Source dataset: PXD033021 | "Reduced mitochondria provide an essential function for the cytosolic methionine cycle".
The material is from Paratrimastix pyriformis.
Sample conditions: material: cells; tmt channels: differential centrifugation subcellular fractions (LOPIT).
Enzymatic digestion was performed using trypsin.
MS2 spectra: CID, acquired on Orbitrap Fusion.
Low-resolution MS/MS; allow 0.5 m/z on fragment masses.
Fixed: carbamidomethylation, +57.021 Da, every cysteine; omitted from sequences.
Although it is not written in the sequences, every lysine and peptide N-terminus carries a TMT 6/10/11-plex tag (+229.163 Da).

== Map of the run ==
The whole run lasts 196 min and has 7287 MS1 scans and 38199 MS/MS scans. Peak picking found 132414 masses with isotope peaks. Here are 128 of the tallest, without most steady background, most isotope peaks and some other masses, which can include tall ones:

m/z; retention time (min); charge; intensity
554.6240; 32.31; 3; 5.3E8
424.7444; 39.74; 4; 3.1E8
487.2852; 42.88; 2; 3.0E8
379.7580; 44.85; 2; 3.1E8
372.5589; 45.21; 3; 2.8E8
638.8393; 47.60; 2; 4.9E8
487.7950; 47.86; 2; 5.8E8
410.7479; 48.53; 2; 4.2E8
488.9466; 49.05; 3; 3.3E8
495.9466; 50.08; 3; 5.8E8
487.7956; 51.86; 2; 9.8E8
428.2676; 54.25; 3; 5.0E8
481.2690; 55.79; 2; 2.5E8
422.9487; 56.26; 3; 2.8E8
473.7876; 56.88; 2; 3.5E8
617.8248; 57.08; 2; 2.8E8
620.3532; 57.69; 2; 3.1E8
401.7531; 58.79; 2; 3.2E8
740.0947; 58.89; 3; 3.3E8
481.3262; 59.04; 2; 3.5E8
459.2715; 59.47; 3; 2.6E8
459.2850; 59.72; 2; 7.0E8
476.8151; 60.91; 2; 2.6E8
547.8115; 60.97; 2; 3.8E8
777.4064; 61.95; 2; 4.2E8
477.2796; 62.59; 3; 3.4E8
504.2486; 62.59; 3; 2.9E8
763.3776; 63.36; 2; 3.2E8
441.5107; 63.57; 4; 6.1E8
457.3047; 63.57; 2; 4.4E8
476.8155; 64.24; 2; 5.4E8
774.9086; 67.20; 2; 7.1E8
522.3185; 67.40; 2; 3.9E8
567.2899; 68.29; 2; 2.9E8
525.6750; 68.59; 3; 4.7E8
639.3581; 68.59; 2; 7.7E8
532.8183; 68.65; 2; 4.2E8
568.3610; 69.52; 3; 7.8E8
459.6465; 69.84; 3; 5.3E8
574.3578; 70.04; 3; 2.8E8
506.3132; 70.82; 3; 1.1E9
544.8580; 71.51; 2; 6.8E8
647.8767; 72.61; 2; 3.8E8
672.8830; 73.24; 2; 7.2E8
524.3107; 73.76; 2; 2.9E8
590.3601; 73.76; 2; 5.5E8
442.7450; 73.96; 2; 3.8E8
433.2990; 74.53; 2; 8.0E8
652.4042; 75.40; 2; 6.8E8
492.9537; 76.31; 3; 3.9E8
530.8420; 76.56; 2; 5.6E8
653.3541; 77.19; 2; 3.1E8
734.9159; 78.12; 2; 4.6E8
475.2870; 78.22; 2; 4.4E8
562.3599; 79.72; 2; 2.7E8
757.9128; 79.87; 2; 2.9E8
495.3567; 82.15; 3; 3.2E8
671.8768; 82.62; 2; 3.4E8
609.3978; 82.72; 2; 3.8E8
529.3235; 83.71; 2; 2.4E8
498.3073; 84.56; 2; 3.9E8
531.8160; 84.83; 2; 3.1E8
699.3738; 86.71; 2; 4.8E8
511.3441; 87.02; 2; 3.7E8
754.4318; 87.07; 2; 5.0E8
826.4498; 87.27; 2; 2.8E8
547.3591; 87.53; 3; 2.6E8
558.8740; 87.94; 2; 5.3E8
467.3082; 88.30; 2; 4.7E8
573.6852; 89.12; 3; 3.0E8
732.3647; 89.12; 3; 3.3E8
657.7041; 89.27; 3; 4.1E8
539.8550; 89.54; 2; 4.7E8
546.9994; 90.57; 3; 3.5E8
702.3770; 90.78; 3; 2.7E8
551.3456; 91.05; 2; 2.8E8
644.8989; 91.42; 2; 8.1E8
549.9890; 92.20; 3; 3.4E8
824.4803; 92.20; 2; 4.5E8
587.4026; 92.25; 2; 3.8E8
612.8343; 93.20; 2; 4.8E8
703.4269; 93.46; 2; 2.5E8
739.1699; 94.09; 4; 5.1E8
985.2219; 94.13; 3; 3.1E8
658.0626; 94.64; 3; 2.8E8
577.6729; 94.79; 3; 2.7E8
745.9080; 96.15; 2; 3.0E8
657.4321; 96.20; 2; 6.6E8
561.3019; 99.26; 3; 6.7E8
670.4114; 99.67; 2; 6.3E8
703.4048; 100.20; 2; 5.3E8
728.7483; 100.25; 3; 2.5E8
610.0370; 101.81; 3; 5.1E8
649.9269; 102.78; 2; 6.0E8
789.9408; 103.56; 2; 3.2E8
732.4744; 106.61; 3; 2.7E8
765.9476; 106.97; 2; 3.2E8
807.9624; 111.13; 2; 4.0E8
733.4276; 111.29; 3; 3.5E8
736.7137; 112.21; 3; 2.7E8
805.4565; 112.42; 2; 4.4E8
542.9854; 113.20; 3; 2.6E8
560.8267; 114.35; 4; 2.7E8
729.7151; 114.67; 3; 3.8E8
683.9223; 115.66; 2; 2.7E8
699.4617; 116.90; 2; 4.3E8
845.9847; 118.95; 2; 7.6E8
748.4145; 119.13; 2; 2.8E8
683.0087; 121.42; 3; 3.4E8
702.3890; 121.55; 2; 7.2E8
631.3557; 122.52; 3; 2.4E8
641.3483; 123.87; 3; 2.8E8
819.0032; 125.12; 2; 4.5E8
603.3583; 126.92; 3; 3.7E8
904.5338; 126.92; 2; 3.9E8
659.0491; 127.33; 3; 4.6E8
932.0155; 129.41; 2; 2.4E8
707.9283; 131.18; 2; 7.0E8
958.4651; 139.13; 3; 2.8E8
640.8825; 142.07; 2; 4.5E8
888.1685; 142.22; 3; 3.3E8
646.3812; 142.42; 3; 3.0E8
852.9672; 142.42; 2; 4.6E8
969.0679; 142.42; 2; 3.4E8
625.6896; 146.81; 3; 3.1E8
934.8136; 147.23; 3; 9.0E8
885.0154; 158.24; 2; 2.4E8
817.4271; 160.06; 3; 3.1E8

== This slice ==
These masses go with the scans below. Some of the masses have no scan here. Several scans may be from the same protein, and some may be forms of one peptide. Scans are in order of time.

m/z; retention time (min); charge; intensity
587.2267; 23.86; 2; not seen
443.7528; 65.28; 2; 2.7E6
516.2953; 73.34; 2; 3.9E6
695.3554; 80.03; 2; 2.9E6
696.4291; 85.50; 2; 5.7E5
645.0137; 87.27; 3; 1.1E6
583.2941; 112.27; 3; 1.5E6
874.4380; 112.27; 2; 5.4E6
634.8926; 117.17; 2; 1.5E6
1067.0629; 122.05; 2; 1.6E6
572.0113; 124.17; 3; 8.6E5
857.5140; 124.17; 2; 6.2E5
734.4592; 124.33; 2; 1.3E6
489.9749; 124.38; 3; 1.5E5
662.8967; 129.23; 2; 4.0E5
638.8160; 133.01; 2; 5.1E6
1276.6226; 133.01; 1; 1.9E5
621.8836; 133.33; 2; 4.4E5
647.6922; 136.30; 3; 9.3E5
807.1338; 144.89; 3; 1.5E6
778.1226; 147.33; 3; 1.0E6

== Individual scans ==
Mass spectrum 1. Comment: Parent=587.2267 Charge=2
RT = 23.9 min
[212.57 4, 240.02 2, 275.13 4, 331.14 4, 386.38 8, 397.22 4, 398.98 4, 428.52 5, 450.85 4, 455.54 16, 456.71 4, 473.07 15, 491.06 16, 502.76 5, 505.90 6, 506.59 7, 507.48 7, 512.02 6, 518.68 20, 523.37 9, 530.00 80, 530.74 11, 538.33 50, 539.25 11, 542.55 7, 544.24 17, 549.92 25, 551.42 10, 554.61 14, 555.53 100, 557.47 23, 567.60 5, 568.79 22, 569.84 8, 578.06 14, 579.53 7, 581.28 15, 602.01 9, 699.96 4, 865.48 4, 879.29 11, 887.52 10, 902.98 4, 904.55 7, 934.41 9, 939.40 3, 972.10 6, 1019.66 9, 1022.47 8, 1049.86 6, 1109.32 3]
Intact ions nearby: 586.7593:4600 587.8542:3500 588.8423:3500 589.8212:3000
Leading candidate: none found

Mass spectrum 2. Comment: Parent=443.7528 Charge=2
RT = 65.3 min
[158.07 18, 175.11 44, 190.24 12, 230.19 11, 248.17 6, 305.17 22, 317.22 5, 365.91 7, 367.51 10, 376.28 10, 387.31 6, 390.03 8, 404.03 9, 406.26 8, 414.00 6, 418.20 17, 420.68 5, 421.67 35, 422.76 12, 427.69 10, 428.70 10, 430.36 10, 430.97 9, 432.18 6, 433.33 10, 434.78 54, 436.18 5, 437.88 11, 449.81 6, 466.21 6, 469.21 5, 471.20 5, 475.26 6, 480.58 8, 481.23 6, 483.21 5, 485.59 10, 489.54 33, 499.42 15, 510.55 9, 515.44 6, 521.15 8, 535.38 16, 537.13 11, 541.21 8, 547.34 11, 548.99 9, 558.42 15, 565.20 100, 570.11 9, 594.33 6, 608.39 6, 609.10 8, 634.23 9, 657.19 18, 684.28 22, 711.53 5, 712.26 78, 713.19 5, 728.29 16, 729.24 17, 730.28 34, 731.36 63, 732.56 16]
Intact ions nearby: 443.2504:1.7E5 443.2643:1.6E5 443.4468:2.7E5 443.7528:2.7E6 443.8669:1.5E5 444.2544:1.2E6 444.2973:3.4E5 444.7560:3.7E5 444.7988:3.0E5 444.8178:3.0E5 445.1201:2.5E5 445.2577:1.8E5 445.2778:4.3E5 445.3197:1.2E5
Leading candidate: no reliable match

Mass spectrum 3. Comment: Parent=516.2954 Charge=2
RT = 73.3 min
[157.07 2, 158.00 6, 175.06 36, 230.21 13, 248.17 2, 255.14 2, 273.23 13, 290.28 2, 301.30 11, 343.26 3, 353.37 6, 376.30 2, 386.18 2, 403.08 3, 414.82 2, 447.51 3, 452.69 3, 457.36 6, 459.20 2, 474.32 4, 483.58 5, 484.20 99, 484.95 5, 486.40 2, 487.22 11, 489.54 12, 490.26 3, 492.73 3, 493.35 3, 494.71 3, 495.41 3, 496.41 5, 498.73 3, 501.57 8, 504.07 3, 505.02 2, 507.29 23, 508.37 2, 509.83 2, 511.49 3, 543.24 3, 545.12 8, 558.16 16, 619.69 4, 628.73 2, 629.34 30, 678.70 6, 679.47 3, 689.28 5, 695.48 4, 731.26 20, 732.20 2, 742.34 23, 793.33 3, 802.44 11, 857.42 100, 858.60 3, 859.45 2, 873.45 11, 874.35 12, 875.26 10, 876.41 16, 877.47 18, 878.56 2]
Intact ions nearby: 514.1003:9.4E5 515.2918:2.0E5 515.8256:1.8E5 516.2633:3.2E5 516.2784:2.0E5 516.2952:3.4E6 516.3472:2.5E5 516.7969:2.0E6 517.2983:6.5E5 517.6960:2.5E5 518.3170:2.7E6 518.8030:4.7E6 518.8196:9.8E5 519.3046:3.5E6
Leading candidate: AWAAIDR
Posterior probability: 99%
Source protein: Uncharacterized protein (PAPYR_6373, A0ABQ8UFF5)
Matched peaks:
b6: 857.42
y1: 175.06
b4: 629.34
b5: 742.34
precursor-H2O^2: 507.29
y6: 731.26
b3: 558.16
a1 or y5^2: 273.23
b1: 301.30
b2: 487.22
y5: 545.12
y1-NH3: 158.00
y4: 474.32
b6+i: 858.60
y3: 403.08
y3-NH3: 386.18
a2: 459.20
y6+i: 732.20
y1-H2O: 157.07

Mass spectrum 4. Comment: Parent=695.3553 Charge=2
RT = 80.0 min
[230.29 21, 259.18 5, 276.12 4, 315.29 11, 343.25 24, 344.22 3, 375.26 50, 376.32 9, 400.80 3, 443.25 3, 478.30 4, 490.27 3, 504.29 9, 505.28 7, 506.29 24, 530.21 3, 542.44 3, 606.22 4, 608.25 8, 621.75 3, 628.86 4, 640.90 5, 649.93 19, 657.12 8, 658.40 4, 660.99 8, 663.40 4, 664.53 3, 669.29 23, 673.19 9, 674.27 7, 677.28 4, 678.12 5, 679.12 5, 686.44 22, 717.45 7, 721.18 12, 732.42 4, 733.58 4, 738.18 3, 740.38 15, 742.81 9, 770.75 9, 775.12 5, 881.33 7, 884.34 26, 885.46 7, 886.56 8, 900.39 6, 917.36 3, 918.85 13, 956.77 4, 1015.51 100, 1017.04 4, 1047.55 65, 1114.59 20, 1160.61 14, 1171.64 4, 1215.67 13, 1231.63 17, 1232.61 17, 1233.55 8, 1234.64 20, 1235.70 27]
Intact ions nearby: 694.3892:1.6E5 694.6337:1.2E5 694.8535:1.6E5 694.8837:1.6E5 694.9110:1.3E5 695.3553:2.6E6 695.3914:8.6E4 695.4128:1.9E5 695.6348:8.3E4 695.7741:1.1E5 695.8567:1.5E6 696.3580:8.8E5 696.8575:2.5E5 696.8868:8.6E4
Leading candidate: LYYACDVTR
Posterior probability: 99%
Source protein: Uncharacterized protein (PAPYR_6373, A0ABQ8UFF5)
Matched peaks:
b6: 1015.51
y8: 1047.55
y3: 375.26
y7: 884.34
b2: 506.29
b1: 343.25
b3: 669.29
precursor-H2O^2: 686.44
b7: 1114.59
b4: 740.38
b8: 1215.67
y6: 721.18
a1: 315.29
y3+i: 376.32
y7+i: 885.46
b5: 900.39
y2-NH3: 259.18
a2: 478.30
y2: 276.12
y4: 490.27

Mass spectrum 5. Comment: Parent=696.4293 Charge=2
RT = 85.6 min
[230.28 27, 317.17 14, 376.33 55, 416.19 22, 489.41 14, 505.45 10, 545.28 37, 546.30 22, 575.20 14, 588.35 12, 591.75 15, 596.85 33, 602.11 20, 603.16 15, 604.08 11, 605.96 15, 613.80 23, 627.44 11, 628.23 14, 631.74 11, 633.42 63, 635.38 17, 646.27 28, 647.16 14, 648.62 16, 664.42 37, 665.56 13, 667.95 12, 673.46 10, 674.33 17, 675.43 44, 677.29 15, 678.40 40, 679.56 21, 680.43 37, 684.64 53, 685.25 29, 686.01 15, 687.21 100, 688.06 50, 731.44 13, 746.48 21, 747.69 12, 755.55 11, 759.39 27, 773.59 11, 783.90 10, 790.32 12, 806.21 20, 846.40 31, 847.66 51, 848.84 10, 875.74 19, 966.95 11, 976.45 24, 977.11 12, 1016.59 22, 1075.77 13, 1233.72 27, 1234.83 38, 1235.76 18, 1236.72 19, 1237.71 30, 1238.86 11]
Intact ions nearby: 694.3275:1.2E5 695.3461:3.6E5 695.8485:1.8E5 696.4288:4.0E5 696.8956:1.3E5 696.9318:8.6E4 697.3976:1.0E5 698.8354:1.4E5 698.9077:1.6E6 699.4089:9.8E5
Leading candidate: SVETISGLK
Posterior probability: 99%
Source protein: Uncharacterized protein (PAPYR_6373, A0ABQ8UFF5)
Matched peaks:
precursor-H2O^2: 687.21
y4: 633.42
y1: 376.33
y6: 847.66
b3: 545.28
b6: 846.40
b4: 646.27
b5: 759.39
y7: 976.45
y3: 546.30
b8: 1016.59
b2: 416.19
y5: 746.48
y2: 489.41
b4-H2O: 628.23
b4+i: 647.16
b1: 317.17
a5: 731.44
y6+i: 848.84

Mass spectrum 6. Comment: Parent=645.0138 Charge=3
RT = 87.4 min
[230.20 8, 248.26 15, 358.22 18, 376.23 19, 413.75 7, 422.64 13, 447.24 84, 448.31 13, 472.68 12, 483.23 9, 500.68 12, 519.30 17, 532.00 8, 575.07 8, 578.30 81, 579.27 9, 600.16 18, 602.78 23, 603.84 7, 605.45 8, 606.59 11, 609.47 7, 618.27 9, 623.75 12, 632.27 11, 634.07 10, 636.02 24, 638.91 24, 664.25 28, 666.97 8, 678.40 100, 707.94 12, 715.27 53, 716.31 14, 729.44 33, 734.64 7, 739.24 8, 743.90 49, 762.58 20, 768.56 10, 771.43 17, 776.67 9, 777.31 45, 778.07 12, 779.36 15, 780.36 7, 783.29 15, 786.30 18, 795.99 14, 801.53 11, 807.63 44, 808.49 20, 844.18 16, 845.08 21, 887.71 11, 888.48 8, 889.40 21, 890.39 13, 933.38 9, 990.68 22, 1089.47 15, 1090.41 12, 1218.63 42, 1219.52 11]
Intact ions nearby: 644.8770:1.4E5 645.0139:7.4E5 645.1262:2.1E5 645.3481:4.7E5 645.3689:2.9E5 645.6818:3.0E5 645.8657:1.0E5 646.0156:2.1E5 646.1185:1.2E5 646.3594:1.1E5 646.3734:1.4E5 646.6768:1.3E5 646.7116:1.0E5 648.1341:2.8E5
Leading candidate: LGAEEGFGVEHMAK
Posterior probability: 99%
Source protein: Ribosomal biogenesis protein LAS1L (PAPYR_1879, A0ABQ8URH3)
Matched peaks:
b11^2: 678.40
y2: 447.24
y3: 578.30
y4: 715.27
b12^2: 743.90
b10: 1218.63
b5: 729.44
y9^2: 602.78
y1: 376.23
y1-H2O or y4^2: 358.22
b4: 600.16
b6: 786.30
b9: 1089.47
b13^2: 779.36
y13^2: 795.99
y4+i: 716.31
y5^2: 422.64
y2+i: 448.31
b9+i: 1090.41
y7^2: 500.68
b10+i: 1219.52
b7: 933.38
y3+i: 579.27
b12-H2O^2: 734.64
y5-H2O^2: 413.75

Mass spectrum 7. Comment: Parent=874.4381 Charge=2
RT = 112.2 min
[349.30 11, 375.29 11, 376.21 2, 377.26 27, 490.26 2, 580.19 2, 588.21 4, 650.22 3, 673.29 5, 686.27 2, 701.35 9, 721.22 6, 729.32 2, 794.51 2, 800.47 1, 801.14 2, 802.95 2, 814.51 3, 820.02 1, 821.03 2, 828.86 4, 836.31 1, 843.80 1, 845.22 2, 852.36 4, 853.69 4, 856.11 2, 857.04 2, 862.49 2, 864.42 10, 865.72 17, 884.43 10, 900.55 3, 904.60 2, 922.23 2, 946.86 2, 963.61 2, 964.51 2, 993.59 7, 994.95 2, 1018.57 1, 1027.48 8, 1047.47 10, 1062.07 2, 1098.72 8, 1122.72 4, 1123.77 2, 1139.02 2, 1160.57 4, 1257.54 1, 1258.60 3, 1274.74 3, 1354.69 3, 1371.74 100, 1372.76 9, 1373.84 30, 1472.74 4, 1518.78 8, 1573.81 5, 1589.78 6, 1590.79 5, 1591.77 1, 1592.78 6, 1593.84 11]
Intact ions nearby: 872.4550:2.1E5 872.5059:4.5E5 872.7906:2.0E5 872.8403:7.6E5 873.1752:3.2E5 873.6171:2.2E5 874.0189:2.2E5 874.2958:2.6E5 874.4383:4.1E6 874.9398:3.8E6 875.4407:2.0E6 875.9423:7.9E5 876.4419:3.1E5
Against scan 4, the neutral mass is about 358.17 Da heavier. The peaks in common include scan 4's y3, y4, y6, y7 and y8. Shifted by that mass: that scan's b1 to 701.35 (b4 here), b2 to 864.42 (b5 here), b3 to 1027.48 (b6 here), b4 to 1098.72 (b7 here), b5 to 1258.60 (b8 here).
Leading candidate: FPNLYYACDVTR
Posterior probability: 99%
Source protein: Uncharacterized protein (PAPYR_6373, A0ABQ8UFF5)
Matched peaks:
y11: 1371.74
b9: 1373.84
b1: 377.26
precursor-H2O^2: 865.72
y3: 375.29
a1: 349.30
y8: 1047.47
y7: 884.43
b5: 864.42
b4: 701.35
y11+i: 1372.76
b7: 1098.72
b6: 1027.48
y6: 721.22
b11: 1573.81
y9: 1160.57
b3: 588.21
b10: 1472.74
b8: 1258.60
y5: 650.22
y11-NH3: 1354.69
y10: 1274.74
y3+i: 376.21
y11^2: 686.27
y4: 490.26

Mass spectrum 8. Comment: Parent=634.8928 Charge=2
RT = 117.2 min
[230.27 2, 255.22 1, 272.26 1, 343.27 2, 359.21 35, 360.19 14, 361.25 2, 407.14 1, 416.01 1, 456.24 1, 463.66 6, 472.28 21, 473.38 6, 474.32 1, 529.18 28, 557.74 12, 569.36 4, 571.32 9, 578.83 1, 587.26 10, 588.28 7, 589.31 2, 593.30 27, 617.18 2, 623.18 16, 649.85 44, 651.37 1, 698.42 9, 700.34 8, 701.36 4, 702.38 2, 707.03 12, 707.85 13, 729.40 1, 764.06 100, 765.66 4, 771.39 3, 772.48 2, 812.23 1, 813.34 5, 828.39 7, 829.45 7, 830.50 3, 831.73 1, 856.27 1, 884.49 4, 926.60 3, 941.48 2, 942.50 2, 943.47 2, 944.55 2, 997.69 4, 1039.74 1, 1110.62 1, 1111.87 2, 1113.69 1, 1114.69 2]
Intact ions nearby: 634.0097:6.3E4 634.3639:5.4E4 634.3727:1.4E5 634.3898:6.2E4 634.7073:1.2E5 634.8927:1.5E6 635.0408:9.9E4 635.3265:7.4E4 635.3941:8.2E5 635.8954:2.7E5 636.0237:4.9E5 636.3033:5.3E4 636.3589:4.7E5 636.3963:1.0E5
Leading candidate: LIDELAIPR
Posterior probability: 90%
Source protein: Uncharacterized protein (PAPYR_6373, A0ABQ8UFF5)
Matched peaks:
b3: 571.32
y6: 698.42
b4: 700.34
y8^2: 463.66
y5: 569.36
b6: 884.49
b4+i: 701.36
b7: 997.69
y8: 926.60
b1: 343.27

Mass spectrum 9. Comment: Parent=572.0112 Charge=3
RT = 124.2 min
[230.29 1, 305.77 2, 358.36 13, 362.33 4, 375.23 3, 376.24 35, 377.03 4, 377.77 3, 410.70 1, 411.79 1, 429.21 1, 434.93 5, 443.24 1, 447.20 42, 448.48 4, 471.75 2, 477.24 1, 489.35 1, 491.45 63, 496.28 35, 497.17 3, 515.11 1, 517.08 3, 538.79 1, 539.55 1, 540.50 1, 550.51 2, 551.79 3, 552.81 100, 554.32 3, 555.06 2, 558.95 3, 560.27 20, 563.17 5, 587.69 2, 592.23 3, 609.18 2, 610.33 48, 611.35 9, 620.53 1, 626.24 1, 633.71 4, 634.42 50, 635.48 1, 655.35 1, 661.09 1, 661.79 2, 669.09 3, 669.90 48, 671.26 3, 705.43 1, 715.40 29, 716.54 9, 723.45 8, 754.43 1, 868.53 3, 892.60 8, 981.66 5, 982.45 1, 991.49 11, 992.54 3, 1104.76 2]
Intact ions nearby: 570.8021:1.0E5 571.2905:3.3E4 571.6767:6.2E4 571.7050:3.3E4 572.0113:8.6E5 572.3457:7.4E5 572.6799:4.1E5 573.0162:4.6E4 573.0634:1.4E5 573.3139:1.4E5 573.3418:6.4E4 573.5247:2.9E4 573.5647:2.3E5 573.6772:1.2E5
Leading candidate: LVSYAEVIYAK
Posterior probability: 99%
Source protein: TmcB/TmcC TPR repeats domain-containing protein (PAPYR_10577, A0ABQ8U7H7)
Matched peaks:
b8^2: 552.81
b9^2: 634.42
b10^2: 669.90
y3: 610.33
y2: 447.20
b7^2: 496.28
y1: 376.24
y1-H2O: 358.36
b7: 991.49
y3+i: 611.35
b6: 892.60
y4: 723.45
y4^2: 362.33
b7+i: 992.54
b8: 1104.76

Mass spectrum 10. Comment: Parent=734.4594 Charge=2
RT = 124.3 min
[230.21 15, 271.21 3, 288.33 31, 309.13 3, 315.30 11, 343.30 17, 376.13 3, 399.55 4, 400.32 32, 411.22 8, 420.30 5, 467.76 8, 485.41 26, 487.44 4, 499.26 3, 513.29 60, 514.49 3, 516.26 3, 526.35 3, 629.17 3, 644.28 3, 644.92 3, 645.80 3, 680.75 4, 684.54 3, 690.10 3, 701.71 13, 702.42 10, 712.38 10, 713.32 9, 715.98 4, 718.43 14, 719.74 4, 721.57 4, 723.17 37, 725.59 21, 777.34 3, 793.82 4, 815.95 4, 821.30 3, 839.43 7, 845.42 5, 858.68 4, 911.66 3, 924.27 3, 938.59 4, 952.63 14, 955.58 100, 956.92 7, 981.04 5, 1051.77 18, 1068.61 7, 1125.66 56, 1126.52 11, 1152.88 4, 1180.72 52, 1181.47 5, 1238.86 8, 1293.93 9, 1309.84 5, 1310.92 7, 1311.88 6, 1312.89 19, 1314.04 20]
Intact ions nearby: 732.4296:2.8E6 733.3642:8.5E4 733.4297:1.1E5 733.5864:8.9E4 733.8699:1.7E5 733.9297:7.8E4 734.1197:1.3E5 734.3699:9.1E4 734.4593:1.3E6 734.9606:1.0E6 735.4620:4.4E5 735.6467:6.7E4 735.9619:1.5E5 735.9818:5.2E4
Leading candidate: IGLPQTLVELR
Posterior probability: 99%
Source protein: Ribosomal biogenesis protein LAS1L (PAPYR_1879, A0ABQ8URH3)
Matched peaks:
y8: 955.58
b3: 513.29
y10: 1125.66
b9: 1180.72
b2: 400.32
y2: 288.33
a3: 485.41
precursor-H2O^2: 725.59
b8: 1051.77
b1: 343.30
b7: 952.63
a1: 315.30
y10+i: 1126.52
y6-H2O: 712.38
b10: 1293.93
y9: 1068.61
b6: 839.43
b5-NH3: 721.57
y7: 858.68
y8-NH3: 938.59
b3+i: 514.49
y4: 516.26
y2-NH3: 271.21
y4-NH3: 499.26

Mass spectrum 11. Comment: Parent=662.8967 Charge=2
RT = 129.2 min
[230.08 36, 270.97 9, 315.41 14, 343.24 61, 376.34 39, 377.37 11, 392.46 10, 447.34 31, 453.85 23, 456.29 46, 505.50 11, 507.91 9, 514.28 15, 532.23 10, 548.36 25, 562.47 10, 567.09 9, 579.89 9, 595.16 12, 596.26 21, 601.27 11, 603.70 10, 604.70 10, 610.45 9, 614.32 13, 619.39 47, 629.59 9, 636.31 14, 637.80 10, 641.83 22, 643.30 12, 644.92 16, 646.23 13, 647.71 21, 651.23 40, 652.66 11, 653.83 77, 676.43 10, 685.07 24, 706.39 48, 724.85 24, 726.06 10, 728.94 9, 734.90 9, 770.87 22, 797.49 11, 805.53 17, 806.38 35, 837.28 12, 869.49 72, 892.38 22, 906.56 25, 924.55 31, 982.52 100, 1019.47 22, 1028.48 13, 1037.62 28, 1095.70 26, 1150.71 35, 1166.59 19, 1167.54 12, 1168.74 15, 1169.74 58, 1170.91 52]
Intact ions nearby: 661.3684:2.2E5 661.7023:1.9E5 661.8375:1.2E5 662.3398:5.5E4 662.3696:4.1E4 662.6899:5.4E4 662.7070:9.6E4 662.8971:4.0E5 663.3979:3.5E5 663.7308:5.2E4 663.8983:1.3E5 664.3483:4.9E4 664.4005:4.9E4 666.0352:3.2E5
Leading candidate: LLYSMSLLR
Posterior probability: 99%
Source protein: Ribosomal biogenesis protein LAS1L (PAPYR_1879, A0ABQ8URH3)
Matched peaks:
y8: 982.52
precursor-H2O^2: 653.83
y7: 869.49
b1: 343.24
y6: 706.39
y5 or b3: 619.39
b2: 456.29
b8: 1150.71
b6: 924.55
b7: 1037.62
b6-H2O: 906.56

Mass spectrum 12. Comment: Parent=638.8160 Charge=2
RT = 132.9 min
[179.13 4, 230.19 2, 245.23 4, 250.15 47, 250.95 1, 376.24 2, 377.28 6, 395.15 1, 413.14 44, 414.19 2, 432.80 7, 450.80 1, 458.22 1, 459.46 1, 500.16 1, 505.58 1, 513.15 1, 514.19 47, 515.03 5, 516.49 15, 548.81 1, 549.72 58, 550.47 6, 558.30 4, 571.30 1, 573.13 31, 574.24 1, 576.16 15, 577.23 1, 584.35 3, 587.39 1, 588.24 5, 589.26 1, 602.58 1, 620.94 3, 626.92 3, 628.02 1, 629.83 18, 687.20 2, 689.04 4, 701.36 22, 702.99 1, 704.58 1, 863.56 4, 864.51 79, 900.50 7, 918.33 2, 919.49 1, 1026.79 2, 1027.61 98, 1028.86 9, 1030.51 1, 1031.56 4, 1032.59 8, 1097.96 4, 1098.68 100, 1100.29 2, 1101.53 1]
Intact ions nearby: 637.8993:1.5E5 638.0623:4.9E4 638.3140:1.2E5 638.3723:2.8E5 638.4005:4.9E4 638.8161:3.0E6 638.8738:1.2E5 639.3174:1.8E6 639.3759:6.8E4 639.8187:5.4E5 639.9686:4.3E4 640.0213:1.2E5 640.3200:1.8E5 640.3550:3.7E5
Compared with scan 7, this peptide measures about 471.24 Da lighter. Shared peaks include that scan's b1, b3, b4, b5, b6 and b7. Moved by the same mass: scan 7's y5 to 179.13 (y1 here), y6 to 250.15 (y2 here), y7 to 413.14 (y3 here), y8 to 576.16 (y4 here), y11 to 900.50 (y7 here).
Leading candidate: FPNLYYAC
Posterior probability: 99%
Source protein: Uncharacterized protein (PAPYR_6373, A0ABQ8UFF5)
Matched peaks:
b7: 1098.68
b6: 1027.61
b5: 864.51
y2: 250.15
y3: 413.14
b4: 701.36
precursor-H2O^2: 629.83
y4: 576.16
y7: 900.50
b1: 377.28
b3: 588.24
y1: 179.13
y4-H2O: 558.30
y3+i: 414.19
b3+i: 589.26
y4+i: 577.23

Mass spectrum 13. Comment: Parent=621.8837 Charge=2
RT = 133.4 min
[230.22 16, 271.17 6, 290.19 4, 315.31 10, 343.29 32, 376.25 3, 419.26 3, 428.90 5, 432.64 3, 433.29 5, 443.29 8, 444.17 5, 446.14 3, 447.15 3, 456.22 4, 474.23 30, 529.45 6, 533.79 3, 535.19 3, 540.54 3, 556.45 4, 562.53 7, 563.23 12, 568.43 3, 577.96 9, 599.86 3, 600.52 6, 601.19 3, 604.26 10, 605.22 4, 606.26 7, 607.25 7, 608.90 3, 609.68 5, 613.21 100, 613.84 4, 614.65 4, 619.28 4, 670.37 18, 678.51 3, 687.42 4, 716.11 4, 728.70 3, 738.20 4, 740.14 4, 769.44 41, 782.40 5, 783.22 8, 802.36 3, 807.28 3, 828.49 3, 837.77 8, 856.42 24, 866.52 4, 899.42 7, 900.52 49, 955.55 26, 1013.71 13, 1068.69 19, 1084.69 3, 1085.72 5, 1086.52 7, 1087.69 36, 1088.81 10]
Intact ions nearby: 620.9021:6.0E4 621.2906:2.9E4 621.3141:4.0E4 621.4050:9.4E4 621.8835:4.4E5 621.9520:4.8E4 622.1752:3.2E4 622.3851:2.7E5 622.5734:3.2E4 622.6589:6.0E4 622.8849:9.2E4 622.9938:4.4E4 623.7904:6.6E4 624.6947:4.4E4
Leading candidate: LMPVWVLR
Posterior probability: 99%
Source protein: Gamma-tubulin complex component 4 (PAPYR_12452, A0ABQ8U4C7)
Matched peaks:
precursor-H2O^2: 613.21
y7: 900.52
y6: 769.44
b1: 343.29
b2: 474.23
b6: 955.55
b5: 856.42
b7: 1068.69
b4: 670.37
a1: 315.31
y2-NH3: 271.17
b2-H2O: 456.22
a5: 828.49

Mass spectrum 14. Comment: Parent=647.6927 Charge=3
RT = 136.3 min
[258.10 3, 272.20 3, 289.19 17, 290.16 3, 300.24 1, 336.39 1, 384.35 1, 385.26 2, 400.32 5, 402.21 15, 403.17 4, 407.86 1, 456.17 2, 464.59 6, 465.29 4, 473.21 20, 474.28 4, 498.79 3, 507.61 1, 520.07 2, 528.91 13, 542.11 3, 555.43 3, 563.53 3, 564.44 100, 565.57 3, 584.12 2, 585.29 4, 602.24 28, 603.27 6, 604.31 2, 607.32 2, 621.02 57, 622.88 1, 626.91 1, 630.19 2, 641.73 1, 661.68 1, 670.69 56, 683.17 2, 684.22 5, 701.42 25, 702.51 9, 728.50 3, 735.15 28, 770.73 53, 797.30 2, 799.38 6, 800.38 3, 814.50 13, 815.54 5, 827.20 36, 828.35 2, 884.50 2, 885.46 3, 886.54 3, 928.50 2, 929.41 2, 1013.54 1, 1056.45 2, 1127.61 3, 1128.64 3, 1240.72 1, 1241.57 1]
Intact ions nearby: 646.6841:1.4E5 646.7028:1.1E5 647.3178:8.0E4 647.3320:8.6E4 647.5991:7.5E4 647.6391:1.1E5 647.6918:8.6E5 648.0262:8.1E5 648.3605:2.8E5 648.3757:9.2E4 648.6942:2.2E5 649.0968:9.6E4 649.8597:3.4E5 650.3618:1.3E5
Leading candidate: AQLEGAEQALVEALNR
Posterior probability: 99%
Source protein: Ribosomal biogenesis protein LAS1L (PAPYR_1879, A0ABQ8URH3)
Matched peaks:
b9^2: 564.44
b10^2: 621.02
b11^2: 670.69
b13^2: 770.73
b14^2: 827.20
b12^2: 735.15
y5: 602.24
y6: 701.42
y4: 473.21
y2: 289.19
y3: 402.21
b8^2: 528.91
y7: 814.50
y6+i: 702.51
y5+i: 603.27
b6: 799.38
y7+i: 815.54
y4+i: 474.28
y3+i: 403.17
y5-NH3: 585.29
b5: 728.50
b6+i: 800.38
y8: 885.46
b9-H2O^2: 555.43
b9: 1127.61
b7: 928.50
b7+i: 929.41
y9: 1013.54

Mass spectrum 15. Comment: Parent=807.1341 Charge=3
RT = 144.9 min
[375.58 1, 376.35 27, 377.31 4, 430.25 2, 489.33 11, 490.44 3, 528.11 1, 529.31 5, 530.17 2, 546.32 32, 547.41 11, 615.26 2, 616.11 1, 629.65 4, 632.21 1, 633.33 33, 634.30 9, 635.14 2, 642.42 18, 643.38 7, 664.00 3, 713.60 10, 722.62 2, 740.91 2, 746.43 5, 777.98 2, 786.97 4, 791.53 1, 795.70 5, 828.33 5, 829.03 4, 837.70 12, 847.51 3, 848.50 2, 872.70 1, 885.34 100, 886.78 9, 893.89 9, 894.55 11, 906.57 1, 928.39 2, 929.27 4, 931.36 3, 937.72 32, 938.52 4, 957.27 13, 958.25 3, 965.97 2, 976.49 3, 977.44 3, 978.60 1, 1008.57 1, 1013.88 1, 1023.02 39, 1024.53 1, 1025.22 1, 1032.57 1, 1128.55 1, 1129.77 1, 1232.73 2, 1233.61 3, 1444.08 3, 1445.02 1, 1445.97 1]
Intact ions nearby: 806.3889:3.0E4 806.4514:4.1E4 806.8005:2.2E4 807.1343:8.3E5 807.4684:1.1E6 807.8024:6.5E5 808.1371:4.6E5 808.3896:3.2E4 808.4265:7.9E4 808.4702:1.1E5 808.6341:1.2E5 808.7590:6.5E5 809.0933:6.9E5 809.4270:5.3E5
Relative to scan 5, the neutral mass is about 1027.54 Da heavier. The peaks in common include that scan's y1, y2, y3, y4, y5, y6 and y7.
Leading candidate: SIVLPFNQESVETISGLK
Posterior probability: 99%
Source protein: Uncharacterized protein (PAPYR_6373, A0ABQ8UFF5)
Matched peaks:
b14-H2O^2: 885.34
b17^2: 1023.02
y4: 633.33
b15^2: 937.72
y3: 546.32
y1: 376.35
b4: 642.42
b16-H2O^2: 957.27
b13^2: 837.70
y2: 489.33
y3+i: 547.41
b11-H2O^2: 713.60
y4+i: 634.30
b14^2: 893.89
b4+i: 643.38
y5: 746.43
b13-H2O^2: 828.33
b12^2: 786.97
y1+i: 377.31
b10-H2O^2: 664.00
y6: 847.51
y7: 976.49
y2+i: 490.44
b11^2: 722.62
y6+i: 848.50
b15-H2O^2: 928.39
b2: 430.25

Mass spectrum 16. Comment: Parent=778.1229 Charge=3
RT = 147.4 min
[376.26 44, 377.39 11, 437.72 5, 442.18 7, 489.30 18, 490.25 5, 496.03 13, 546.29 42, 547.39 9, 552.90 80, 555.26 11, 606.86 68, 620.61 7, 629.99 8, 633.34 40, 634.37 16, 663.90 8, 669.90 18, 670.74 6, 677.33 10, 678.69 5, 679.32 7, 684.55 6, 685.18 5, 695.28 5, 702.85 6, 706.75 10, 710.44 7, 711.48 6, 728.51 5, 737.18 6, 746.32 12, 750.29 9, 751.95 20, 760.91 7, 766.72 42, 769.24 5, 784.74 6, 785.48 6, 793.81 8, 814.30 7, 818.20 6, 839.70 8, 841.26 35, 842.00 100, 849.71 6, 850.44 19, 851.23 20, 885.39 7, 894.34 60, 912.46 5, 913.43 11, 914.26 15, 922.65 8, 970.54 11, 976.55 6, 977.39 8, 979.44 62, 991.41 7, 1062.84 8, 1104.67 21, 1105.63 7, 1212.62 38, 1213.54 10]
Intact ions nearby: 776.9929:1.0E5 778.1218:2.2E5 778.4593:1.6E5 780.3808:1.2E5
Against scan 15, the neutral mass is about 87.03 Da lighter. The peaks in common include that scan's y1, y2, y3, y4, y5 and y7. Moved by the same mass, divided by the ion's charge: scan 15's b4 to 555.26 (b3 here), b13^2 to 793.81 (b12^2 here), b14^2 to 850.44 (b13^2 here), b15^2 to 894.34 (b14^2 here), b17^2 to 979.44 (b16^2 here).
Leading candidate: IVLPFNQESVETISGLK
Posterior probability: 99%
Source protein: Uncharacterized protein (PAPYR_6373, A0ABQ8UFF5)
Matched peaks:
b16^2: 979.44
b14^2: 894.34
y1: 376.26
y3: 546.29
y4: 633.34
y13^2: 841.26
b13^2: 850.44
y2: 489.30
b10-H2O^2: 669.90
y5: 746.32
y1+i: 377.39
b3: 555.26
b6: 913.43
y3+i: 547.39
b12^2: 793.81
b15^2: 922.65
b2: 442.18
y11^2: 710.44
y7: 976.55
y5-H2O: 728.51
y2+i: 490.25

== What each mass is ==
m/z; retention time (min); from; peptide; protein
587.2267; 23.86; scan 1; unlabelled; -
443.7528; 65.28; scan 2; unlabelled; -
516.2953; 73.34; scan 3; AWAAIDR; Uncharacterized protein (A0ABQ8UFF5)
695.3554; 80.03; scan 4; LYYACDVTR; Uncharacterized protein (A0ABQ8UFF5)
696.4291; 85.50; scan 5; SVETISGLK; Uncharacterized protein (A0ABQ8UFF5)
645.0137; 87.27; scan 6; LGAEEGFGVEHMAK; Ribosomal biogenesis protein LAS1L (A0ABQ8URH3)
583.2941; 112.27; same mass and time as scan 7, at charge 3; FPNLYYACDVTR; Uncharacterized protein (A0ABQ8UFF5)
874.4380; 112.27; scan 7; FPNLYYACDVTR; Uncharacterized protein (A0ABQ8UFF5)
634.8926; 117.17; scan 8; LIDELAIPR; Uncharacterized protein (A0ABQ8UFF5)
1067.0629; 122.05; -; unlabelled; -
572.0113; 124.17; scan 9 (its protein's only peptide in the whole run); LVSYAEVIYAK; TmcB/TmcC TPR repeats domain-containing protein (A0ABQ8U7H7) (rests on one peptide)
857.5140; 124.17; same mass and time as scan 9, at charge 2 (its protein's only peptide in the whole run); LVSYAEVIYAK; TmcB/TmcC TPR repeats domain-containing protein (A0ABQ8U7H7) (rests on one peptide)
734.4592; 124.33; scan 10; IGLPQTLVELR; Ribosomal biogenesis protein LAS1L (A0ABQ8URH3)
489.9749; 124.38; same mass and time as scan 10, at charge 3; IGLPQTLVELR; Ribosomal biogenesis protein LAS1L (A0ABQ8URH3)
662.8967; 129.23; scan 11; LLYSMSLLR; Ribosomal biogenesis protein LAS1L (A0ABQ8URH3)
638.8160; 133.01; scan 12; FPNLYYAC; Uncharacterized protein (A0ABQ8UFF5)
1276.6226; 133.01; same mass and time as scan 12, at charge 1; FPNLYYAC; Uncharacterized protein (A0ABQ8UFF5)
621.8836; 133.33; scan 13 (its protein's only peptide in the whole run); LMPVWVLR; Gamma-tubulin complex component 4 (A0ABQ8U4C7) (rests on one peptide)
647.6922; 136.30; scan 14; AQLEGAEQALVEALNR; Ribosomal biogenesis protein LAS1L (A0ABQ8URH3)
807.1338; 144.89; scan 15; SIVLPFNQESVETISGLK; Uncharacterized protein (A0ABQ8UFF5)
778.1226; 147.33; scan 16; IVLPFNQESVETISGLK; Uncharacterized protein (A0ABQ8UFF5)

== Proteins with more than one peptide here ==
- Scans 3, 4, 5, 7, 8, 12, 15 and 16: 8 peptides of Uncharacterized protein (PAPYR_6373, A0ABQ8UFF5). These scans cover residues 162-173, 197-214 and 221-236 of its 273 residues.
- Scans 6, 10, 11 and 14: 4 peptides of Ribosomal biogenesis protein LAS1L (PAPYR_1879, A0ABQ8URH3). These scans cover residues 81-89, 114-124, 205-220 and 262-275 of its 694 residues.